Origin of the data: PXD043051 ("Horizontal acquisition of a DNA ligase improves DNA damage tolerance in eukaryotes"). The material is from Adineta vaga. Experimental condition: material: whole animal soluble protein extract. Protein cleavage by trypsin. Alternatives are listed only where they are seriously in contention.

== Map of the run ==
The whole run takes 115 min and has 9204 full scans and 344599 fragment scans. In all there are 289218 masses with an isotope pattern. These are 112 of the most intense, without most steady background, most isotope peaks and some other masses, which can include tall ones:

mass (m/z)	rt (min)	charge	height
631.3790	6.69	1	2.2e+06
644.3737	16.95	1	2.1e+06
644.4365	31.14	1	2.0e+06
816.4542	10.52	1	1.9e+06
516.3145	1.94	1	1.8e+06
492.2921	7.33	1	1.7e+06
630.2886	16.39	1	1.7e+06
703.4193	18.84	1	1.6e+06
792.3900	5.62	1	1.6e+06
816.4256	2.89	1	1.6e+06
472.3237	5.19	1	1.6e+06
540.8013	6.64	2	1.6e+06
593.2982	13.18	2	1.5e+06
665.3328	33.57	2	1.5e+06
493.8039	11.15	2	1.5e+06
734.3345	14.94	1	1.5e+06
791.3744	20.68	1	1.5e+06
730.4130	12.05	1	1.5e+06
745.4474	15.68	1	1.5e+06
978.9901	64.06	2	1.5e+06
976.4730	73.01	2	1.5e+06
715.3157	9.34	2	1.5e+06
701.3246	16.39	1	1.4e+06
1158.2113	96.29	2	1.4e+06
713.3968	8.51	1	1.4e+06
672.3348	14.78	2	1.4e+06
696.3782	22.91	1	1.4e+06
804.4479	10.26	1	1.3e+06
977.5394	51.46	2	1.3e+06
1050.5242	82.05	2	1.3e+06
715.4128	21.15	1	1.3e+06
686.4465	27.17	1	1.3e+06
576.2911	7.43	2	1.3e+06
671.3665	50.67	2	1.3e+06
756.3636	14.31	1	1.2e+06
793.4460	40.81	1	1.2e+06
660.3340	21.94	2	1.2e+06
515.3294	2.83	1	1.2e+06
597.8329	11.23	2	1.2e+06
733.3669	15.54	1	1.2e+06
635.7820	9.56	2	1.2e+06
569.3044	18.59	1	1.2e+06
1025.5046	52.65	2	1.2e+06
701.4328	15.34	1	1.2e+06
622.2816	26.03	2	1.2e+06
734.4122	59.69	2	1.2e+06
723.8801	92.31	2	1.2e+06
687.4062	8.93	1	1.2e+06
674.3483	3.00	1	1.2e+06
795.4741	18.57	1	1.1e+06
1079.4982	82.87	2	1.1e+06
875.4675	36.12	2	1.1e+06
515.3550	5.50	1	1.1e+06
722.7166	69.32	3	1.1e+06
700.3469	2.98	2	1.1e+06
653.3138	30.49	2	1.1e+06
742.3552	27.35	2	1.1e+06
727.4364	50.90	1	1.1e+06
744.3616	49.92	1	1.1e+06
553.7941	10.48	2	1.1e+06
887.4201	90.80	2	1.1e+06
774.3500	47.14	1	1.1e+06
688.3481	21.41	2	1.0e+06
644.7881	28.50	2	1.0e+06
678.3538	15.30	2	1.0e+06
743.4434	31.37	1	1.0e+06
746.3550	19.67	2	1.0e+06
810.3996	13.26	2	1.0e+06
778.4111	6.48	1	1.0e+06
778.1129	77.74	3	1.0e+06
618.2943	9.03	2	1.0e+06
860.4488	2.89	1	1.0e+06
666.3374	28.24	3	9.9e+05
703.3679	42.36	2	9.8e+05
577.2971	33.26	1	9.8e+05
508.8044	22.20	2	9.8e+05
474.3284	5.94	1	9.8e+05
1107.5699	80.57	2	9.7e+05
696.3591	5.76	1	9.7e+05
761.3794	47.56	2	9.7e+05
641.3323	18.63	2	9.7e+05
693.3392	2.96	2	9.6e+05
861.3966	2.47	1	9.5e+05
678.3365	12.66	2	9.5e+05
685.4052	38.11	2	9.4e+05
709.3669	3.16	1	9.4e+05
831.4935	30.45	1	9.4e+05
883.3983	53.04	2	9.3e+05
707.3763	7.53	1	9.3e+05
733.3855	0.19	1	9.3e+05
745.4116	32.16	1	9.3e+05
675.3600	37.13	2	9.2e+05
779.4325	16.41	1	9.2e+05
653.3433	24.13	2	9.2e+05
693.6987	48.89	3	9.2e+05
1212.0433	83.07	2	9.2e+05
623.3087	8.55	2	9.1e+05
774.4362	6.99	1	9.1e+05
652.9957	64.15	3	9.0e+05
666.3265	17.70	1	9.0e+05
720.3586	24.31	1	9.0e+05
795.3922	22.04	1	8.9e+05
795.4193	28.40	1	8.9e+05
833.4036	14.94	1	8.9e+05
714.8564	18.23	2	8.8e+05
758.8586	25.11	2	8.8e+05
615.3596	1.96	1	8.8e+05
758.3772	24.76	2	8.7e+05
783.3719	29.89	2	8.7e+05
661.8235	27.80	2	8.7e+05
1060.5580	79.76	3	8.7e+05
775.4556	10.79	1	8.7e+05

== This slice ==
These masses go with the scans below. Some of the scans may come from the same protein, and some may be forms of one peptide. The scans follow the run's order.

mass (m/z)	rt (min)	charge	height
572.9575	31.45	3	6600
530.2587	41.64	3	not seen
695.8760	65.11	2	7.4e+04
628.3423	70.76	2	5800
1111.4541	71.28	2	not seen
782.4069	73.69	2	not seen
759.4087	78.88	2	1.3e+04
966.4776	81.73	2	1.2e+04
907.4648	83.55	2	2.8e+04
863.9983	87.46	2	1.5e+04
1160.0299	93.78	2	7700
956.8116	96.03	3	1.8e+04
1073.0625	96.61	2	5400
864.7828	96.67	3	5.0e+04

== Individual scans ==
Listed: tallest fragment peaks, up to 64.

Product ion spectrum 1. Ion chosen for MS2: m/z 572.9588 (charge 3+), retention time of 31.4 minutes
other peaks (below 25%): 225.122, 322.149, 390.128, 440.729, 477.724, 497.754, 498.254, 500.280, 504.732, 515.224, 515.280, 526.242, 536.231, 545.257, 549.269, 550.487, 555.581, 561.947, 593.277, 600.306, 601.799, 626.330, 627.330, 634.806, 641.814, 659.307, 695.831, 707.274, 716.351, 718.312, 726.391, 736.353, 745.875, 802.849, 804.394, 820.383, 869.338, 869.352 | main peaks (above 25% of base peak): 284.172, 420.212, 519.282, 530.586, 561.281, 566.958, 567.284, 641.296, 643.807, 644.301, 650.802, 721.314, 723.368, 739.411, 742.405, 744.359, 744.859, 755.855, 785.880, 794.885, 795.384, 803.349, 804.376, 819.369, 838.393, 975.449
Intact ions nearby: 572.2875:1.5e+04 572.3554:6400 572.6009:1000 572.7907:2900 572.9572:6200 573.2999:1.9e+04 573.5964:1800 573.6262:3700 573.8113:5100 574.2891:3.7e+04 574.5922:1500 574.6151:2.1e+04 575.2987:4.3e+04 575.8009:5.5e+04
Likeliest peptide: KTGLDLNHDGFVGSEK
Posterior probability: 0.99
Fragment matches: 420.212 is y(4), 497.754 is b(9)++, 498.254 is b(5)-NH3, 515.280 is b(5), 519.282 is y(5), 545.257 is y(10)++, 566.958 is p-H2O+++, 567.284 is p-NH3+++, 593.277 is y(11)-NH3++, 601.799 is y(11)++, 650.802 is y(12)-NH3++, 659.307 is y(12)++, 723.368 is y(7), 742.405 is b(7), 744.359 is y(14)++, 785.880 is b(15)++, 794.885 is y(15)++, 795.384 is y(15)++ isotope, 820.383 is y(8)-H2O, 838.393 is y(8), 975.449 is y(9)

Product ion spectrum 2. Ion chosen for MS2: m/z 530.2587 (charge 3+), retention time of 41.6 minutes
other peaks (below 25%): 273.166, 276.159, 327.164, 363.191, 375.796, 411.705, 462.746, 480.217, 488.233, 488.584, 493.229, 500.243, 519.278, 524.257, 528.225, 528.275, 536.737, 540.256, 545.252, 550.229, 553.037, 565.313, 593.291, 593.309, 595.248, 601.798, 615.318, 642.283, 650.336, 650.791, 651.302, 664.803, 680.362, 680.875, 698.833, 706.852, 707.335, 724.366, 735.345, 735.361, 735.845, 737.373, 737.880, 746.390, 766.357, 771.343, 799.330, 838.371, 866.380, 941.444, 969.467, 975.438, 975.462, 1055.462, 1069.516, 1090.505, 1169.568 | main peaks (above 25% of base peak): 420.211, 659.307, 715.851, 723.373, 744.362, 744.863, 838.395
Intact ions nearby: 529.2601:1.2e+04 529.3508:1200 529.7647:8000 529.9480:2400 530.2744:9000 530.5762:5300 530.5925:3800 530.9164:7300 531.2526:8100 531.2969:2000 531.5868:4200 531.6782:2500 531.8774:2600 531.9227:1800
Relative to scan 1, this peptide measures about 128.10 Da lighter. Shared peaks include that scan's y(5), y(7), y(8), y(9), y(10)++, y(11)++, y(12)++ and y(14)++.
Likeliest peptide: TGLDLNHDGFVGSEK
Posterior probability: 0.99
Fragment matches: 276.159 is y(2), 363.191 is y(3), 420.211 is y(4), 488.233 is y(9)++, 519.278 is y(5), 524.257 is p-H2O+++, 536.737 is y(10)-NH3++, 545.252 is y(10)++, 593.291 is y(11)-NH3++, 601.798 is y(11)++, 650.791 is y(12)-NH3++, 659.307 is y(12)++, 706.852 is y(13)-H2O++, 707.335 is y(13)-NH3++, 715.851 is y(13)++, 723.373 is y(7), 735.361 is y(14)-H2O++, 735.845 is y(14)-NH3++, 744.362 is y(14)++, 744.863 is y(14)++ isotope, 838.395 is y(8), 975.462 is y(9), 1169.568 is b(11)

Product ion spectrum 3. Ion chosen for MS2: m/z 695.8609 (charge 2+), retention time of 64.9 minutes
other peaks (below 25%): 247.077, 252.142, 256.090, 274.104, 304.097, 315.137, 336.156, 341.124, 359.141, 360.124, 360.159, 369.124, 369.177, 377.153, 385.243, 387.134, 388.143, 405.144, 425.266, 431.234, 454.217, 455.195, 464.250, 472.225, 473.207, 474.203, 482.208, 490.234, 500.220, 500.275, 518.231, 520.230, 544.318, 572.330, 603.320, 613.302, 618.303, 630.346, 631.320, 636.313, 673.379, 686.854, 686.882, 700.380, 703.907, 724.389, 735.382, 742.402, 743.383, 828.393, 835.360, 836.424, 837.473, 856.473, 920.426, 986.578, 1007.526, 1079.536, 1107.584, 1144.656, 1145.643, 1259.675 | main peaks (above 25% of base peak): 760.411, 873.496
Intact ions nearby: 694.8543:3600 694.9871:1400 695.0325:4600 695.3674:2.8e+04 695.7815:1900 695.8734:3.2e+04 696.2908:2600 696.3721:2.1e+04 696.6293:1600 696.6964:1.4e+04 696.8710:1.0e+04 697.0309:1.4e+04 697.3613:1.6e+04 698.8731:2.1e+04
Likeliest peptide: MDGTLISTFLHR
Posterior probability: 0.99
Fragment matches: 247.077 is b(2), 274.104 is int. DGT, 304.097 is b(3), 336.156 is int. STF, 377.153 is a(4), 387.134 is b(4)-H2O, 405.144 is b(4), 425.266 is y(3), 490.234 is a(5), 500.220 is b(5)-H2O, 518.231 is b(5), 544.318 is y(9)++, 572.330 is y(4), 603.320 is a(6), 613.302 is b(6)-H2O, 630.346 is y(11)++, 631.320 is b(6), 673.379 is y(5), 686.854 is p-H2O++, 742.402 is y(6)-H2O, 743.383 is y(6)-NH3, 760.411 is y(6), 856.473 is y(7)-NH3, 873.496 is y(7), 986.578 is y(8), 1079.536 is b(10), 1144.656 is y(10), 1259.675 is y(11)
Looks chimeric with: VALTGLTVAENFR (2+, m/z 695.89): 385.243 is b(4), 636.313 is y(5), 735.382 is y(6), 836.424 is y(7), 1107.584 is y(10)

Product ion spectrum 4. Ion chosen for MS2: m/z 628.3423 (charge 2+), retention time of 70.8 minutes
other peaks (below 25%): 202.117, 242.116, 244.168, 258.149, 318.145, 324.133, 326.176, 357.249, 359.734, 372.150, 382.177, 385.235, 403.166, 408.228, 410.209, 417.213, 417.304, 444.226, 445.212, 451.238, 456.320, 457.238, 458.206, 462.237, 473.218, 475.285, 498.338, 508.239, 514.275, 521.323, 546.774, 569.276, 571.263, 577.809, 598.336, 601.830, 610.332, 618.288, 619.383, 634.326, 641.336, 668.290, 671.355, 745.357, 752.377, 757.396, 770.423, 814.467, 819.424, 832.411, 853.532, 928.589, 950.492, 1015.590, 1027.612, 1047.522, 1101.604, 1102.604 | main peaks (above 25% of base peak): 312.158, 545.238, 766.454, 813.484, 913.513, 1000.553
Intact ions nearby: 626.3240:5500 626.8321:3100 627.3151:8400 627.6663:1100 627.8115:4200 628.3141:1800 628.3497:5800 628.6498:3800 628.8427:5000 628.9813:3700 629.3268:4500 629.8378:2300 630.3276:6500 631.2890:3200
Likeliest peptide: GPTSFFYVLPK
Posterior probability: 0.99
Fragment matches: 244.168 is y(2), 357.249 is y(3), 382.177 is int. SFF, 410.209 is int. FYV, 456.320 is y(4), 458.206 is int. FFY, 545.238 is int. SFFY, 619.383 is y(5), 766.454 is y(6), 913.513 is y(7), 1000.553 is y(8), 1101.604 is y(9), 1102.604 is y(9) isotope

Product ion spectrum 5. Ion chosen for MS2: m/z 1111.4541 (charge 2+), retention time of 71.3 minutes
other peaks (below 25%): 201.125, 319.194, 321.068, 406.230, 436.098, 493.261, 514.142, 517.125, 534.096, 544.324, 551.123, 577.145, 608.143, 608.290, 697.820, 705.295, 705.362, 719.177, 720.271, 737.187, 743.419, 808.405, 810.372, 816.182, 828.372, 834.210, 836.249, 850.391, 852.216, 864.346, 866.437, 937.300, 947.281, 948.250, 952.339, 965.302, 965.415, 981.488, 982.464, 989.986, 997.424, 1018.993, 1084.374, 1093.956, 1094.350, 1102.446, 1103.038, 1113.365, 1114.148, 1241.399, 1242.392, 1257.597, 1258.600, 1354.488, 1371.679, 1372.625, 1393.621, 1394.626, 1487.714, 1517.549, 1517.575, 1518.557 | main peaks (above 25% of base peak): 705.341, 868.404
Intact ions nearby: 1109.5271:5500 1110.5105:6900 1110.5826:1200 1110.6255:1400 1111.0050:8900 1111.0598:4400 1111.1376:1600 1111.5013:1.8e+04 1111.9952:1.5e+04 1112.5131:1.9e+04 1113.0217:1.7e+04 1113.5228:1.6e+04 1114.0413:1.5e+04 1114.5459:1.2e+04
Likeliest peptide: C[Carbamidomethyl]C[Carbamidomethyl]DDGEDLFEIYPDSSTAK
Posterior probability: 0.99
Fragment matches: 201.125 is y(2)-NH3, 319.194 is y(3), 321.068 is b(2), 406.230 is y(4), 436.098 is b(3), 493.261 is y(5), 551.123 is b(4), 608.143 is b(5), 608.290 is y(6), 705.341 is y(7), 719.177 is b(6)-H2O, 737.187 is b(6), 834.210 is b(7)-H2O, 850.391 is y(8)-H2O, 852.216 is b(7), 868.404 is y(8), 937.300 is a(8), 947.281 is b(8)-H2O, 965.302 is b(8), 981.488 is y(9), 1094.350 is b(9)-H2O, 1102.446 is p-H2O++, 1241.399 is b(10), 1242.392 is b(10) isotope, 1257.597 is y(11), 1258.600 is y(11) isotope, 1354.488 is b(11), 1517.549 is b(12)

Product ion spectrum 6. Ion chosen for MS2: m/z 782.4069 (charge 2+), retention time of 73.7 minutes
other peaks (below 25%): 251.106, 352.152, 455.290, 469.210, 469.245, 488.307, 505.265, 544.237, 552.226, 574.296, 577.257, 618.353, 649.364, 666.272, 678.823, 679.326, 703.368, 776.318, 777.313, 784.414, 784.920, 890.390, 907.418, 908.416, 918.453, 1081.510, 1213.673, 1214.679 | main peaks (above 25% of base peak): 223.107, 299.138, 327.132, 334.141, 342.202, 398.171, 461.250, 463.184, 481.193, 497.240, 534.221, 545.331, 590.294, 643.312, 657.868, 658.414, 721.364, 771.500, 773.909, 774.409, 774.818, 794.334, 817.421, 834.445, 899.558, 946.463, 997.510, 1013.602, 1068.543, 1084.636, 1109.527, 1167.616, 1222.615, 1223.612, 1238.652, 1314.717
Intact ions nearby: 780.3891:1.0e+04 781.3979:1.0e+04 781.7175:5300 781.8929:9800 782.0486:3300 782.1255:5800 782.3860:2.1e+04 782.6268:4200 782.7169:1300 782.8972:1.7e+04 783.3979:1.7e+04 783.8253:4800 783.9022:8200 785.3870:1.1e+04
Likeliest peptide: LDILYENIEWQK
Posterior probability: 0.99
Fragment matches: 342.202 is b(3), 455.290 is b(4), 461.250 is y(3), 590.294 is y(4), 618.353 is b(5), 703.368 is y(5), 817.421 is y(6), 946.463 is y(7), 1109.527 is y(8), 1222.615 is y(9)

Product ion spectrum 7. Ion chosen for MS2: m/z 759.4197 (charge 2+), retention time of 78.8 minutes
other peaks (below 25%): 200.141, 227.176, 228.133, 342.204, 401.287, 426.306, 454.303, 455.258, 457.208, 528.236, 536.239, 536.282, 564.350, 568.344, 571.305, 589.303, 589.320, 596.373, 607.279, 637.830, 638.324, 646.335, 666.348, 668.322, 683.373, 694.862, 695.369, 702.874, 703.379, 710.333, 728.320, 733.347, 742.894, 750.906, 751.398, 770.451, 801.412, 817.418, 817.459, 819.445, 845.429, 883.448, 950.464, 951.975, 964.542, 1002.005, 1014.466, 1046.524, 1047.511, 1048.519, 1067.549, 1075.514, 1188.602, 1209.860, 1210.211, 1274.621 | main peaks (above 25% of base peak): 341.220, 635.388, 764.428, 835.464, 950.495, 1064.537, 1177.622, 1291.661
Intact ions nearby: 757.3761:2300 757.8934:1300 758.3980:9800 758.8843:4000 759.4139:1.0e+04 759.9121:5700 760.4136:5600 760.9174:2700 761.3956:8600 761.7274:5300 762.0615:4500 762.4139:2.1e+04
Likeliest peptide: unidentified

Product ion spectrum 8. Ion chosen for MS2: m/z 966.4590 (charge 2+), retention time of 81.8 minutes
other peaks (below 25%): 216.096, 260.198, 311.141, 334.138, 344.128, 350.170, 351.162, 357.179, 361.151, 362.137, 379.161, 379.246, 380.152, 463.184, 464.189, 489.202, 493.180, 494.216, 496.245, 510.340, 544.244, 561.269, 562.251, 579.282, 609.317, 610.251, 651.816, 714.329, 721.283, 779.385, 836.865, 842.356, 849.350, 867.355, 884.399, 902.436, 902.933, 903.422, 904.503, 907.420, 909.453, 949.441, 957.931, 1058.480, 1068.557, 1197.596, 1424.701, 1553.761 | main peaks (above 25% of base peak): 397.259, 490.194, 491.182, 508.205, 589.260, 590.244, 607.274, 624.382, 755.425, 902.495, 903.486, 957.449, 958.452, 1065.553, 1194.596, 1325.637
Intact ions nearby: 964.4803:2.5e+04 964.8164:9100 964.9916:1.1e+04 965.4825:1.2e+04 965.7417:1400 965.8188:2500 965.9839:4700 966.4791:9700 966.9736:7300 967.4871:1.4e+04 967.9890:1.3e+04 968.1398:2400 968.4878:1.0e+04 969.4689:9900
Likeliest peptide: no peptide assigned

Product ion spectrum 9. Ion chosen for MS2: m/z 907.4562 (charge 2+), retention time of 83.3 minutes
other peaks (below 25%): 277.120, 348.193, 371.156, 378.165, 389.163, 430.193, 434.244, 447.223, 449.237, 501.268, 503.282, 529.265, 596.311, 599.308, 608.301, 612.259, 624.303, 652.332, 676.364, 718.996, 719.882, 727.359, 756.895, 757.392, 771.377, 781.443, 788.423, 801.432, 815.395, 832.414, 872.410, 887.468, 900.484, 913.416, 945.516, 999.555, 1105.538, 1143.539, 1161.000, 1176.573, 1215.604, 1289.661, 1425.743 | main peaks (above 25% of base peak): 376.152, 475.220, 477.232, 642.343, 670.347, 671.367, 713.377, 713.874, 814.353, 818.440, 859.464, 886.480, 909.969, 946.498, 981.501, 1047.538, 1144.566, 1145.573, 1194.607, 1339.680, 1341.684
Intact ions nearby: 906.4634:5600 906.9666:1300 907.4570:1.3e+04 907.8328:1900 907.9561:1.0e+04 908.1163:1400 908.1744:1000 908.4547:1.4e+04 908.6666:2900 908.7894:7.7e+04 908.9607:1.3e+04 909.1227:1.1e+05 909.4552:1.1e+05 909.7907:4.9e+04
Likeliest peptide: EATSPLAYYFPAALDGK
Posterior probability: 0.99
Fragment matches: 348.193 is int. LAY, 371.156 is b(4)-H2O, 389.163 is b(4), 503.282 is y(5), 599.308 is b(6), 608.301 is y(11)++, 642.343 is a(7), 652.332 is b(7)-H2O, 670.347 is b(7), 671.367 is y(7), 713.377 is y(13)++, 713.874 is y(13)++ isotope, 756.895 is y(14)++, 815.395 is b(8)-H2O, 818.440 is y(8), 981.501 is y(9), 1143.539 is b(10), 1144.566 is y(10), 1145.573 is y(10) isotope, 1215.604 is y(11), 1425.743 is y(13)

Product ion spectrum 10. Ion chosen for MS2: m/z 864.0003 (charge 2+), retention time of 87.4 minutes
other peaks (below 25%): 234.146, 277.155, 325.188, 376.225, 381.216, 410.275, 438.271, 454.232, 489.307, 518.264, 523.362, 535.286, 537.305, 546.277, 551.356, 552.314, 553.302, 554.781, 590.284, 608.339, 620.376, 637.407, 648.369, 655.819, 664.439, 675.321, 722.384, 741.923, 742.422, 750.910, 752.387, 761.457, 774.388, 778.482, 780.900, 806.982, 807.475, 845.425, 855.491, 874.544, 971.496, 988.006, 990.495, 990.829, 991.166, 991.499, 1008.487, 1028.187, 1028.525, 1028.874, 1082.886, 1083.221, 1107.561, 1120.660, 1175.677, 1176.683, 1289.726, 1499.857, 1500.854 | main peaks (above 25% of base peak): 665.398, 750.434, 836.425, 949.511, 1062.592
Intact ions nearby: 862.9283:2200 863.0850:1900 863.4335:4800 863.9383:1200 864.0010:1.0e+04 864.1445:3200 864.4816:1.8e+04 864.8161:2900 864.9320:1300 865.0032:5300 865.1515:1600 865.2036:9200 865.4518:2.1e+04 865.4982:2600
Likeliest peptide: NLPLNLVINNAGIFSK
Posterior probability: 0.70
Fragment matches: 234.146 is y(2), 325.188 is b(3), 381.216 is y(3), 410.275 is a(4), 438.271 is b(4), 535.286 is b(5)-NH3, 552.314 is b(5), 637.407 is a(6), 648.369 is b(6)-NH3, 665.398 is b(6), 741.923 is y(14)-NH3++, 742.422 is y(14)-NH3++ isotope, 750.434 is y(14)++, 806.982 is y(15)++, 855.491 is p-NH3++, 1062.592 is y(10), 1175.677 is y(11), 1176.683 is b(11), 1289.726 is y(12), 1499.857 is y(14), 1500.854 is y(14) isotope

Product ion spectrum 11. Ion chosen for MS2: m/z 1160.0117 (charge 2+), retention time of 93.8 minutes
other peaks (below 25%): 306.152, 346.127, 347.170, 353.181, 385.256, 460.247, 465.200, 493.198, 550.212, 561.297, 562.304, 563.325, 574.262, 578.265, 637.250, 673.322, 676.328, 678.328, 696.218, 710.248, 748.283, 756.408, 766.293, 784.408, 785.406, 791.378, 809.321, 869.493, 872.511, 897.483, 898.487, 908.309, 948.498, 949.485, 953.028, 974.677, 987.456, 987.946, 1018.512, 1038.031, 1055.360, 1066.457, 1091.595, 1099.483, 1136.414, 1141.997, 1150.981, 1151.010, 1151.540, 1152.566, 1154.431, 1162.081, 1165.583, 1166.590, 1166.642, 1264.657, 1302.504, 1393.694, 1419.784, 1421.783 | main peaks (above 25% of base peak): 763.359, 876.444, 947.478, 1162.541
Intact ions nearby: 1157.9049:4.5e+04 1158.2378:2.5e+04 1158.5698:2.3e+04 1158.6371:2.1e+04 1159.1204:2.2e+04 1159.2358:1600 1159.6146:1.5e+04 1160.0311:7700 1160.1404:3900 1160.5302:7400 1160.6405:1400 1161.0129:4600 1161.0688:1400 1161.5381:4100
Likeliest peptide: TEDFGSEC[Carbamidomethyl]EVFAAISDT[Formyl]LDGK
Posterior probability: 0.55
Fragment matches: 346.127 is b(3), 465.200 is a(4), 493.198 is b(4), 550.212 is b(5), 561.297 is y(5), 637.250 is b(6), 676.328 is y(6), 748.283 is b(7)-H2O, 763.359 is y(7), 766.293 is b(7), 876.444 is y(8), 908.309 is b(8)-H2O, 947.478 is y(9), 987.456 is y(18)++, 1018.512 is y(10), 1055.360 is b(9), 1136.414 is b(10)-H2O, 1151.010 is p-H2O++, 1154.431 is b(10), 1165.583 is y(11), 1166.590 is y(11) isotope, 1264.657 is y(12), 1393.694 is y(13)

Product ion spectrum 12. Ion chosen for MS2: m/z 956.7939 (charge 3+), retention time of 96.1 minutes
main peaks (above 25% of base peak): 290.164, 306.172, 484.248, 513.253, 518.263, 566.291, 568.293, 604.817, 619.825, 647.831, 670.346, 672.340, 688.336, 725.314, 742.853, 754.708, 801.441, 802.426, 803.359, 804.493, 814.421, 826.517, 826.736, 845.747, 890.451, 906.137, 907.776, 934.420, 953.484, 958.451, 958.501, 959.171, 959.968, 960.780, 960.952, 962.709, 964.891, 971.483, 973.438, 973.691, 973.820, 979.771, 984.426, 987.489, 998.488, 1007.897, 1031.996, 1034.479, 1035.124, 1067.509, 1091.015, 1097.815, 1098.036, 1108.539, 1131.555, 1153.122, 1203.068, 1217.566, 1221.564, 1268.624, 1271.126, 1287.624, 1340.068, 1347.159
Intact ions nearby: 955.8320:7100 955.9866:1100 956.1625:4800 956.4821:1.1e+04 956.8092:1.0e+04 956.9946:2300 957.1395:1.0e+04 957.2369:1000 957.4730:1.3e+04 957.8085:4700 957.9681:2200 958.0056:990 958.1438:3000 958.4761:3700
Likeliest peptide: FWGPSILFVDDTDIMPHNIM[Oxidation]FASAK
Posterior probability: 0.60
Fragment matches: 566.291 is y(10)++, 670.346 is b(6)-H2O, 688.336 is b(6), 801.441 is b(7), 826.736 is y(22)+++, 845.747 is y(23)+++, 907.776 is y(24)+++, 960.952 is y(17)++, 1034.479 is y(18)++, 1091.015 is y(19)++, 1131.555 is y(10)

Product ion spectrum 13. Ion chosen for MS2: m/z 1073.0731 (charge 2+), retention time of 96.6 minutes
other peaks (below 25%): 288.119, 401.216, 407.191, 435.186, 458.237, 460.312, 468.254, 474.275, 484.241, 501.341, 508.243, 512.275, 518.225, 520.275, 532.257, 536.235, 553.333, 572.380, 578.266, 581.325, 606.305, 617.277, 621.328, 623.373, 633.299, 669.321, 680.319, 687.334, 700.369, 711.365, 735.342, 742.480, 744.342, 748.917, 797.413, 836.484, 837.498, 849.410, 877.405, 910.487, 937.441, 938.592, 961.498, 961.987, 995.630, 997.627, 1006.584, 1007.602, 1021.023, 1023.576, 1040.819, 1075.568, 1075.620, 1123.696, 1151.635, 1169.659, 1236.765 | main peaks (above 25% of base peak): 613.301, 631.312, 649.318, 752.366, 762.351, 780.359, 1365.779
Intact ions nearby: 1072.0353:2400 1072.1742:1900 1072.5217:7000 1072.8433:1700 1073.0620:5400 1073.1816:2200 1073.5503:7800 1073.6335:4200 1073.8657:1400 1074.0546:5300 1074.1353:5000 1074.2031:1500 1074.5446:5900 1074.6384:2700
Likeliest peptide: TEGFTLMPVYGLNVYSILK
Posterior probability: 0.99
Fragment matches: 288.119 is b(3), 407.191 is a(4), 435.186 is b(4), 460.312 is y(4), 508.243 is a(5), 518.225 is b(5)-H2O, 536.235 is b(5), 623.373 is y(5), 631.312 is b(6)-H2O, 649.318 is b(6), 748.917 is y(13)++, 752.366 is a(7), 762.351 is b(7)-H2O, 780.359 is b(7), 836.484 is y(7), 849.410 is a(8), 877.405 is b(8), 1006.584 is y(9), 1151.635 is y(10)-H2O, 1169.659 is y(10), 1365.779 is y(12)

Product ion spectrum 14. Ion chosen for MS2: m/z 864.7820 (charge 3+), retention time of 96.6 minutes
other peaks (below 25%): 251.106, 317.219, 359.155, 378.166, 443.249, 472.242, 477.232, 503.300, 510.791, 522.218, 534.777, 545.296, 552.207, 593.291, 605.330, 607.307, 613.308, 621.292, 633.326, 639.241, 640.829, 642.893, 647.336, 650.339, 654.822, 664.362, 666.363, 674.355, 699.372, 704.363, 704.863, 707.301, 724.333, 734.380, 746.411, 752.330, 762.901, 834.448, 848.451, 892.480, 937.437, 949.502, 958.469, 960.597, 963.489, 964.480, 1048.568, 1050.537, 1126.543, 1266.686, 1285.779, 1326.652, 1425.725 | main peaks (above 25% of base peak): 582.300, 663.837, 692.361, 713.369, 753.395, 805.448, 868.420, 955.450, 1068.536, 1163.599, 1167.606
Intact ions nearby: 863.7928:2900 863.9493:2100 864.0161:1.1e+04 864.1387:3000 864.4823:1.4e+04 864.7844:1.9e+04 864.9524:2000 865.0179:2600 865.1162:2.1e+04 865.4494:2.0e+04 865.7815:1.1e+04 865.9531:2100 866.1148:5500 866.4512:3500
Likeliest peptide: SLKNTFLSGVDYVVISDSYWLGK via the M+1 peak
Posterior probability: 0.90
Fragment matches: 317.219 is y(3), 359.155 is int. SGVD, 378.166 is int. VDY, 477.232 is int. VDYV, 503.300 is y(4), 534.777 is y(9)++, 552.207 is int. DSYW, 654.822 is b(12)-NH3++, 666.363 is y(5), 674.355 is b(6)-NH3, 704.363 is b(13)-NH3++, 704.863 is b(13)-NH3++ isotope, 753.395 is y(6), 868.420 is y(7), 937.437 is y(8)-H2O, 955.450 is y(8), 963.489 is b(18)++, 1050.537 is y(9)-H2O, 1068.536 is y(9), 1167.606 is y(10), 1266.686 is y(11)

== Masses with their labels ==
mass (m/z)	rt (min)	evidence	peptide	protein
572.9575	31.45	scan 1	KTGLDLNHDGFVGSEK	Uncharacterized protein (A0A815JXT3)
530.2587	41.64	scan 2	TGLDLNHDGFVGSEK	Uncharacterized protein (A0A815JXT3)
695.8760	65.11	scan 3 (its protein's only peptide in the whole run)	MDGTLISTFLHR	T4 RNA ligase 1-like N-terminal domain-containing protein (A0A815AQB3) (rests on one peptide)
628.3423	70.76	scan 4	GPTSFFYVLPK	Large ribosomal subunit protein uL4m (A0A814CC56)
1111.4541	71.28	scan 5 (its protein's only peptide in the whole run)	C[Carbamidomethyl]C[Carbamidomethyl]DDGEDLFEIYPDSSTAK	Cytosolic Fe-S cluster assembly factor NUBP1 homolog (A0A818WI77) (rests on one peptide)
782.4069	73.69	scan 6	LDILYENIEWQK	Large ribosomal subunit protein uL4m (A0A814CC56)
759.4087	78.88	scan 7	not assigned	-
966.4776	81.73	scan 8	not assigned	-
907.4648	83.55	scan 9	EATSPLAYYFPAALDGK	DUF885 domain-containing protein (A0A814KBR6)
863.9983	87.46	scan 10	NLPLNLVINNAGIFSK (uncertain)	-
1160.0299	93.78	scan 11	TEDFGSEC[Carbamidomethyl]EVFAAISDT[Formyl]LDGK (uncertain)	Uncharacterized protein (A0A815LL41), if the peptide is right
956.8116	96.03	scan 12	FWGPSILFVDDTDIMPHNIM[Oxidation]FASAK (uncertain)	a variant or close relative of Large ribosomal subunit protein uL4m (A0A814CC56), if the peptide is right
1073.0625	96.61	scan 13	TEGFTLMPVYGLNVYSILK	Large ribosomal subunit protein uL4m (A0A814CC56)
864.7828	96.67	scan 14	SLKNTFLSGVDYVVISDSYWLGK via the M+1 peak	Peptidase M20 dimerisation domain-containing protein (A0A816C1W4)

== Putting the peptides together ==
- Scans 1 and 2: 2 peptides of Uncharacterized protein (VCS650_LOCUS35556, A0A815JXT3, Adineta steineri). These scans cover residues 89-104 of its 154 residues.
- Scans 4, 6 and 13: 3 peptides of Large ribosomal subunit protein uL4m (EDS130_LOCUS11668, A0A814CC56, Adineta ricciae). These scans cover residues 93-104, 157-167 and 236-254 of its 292 residues. Scan 12 may belong here too.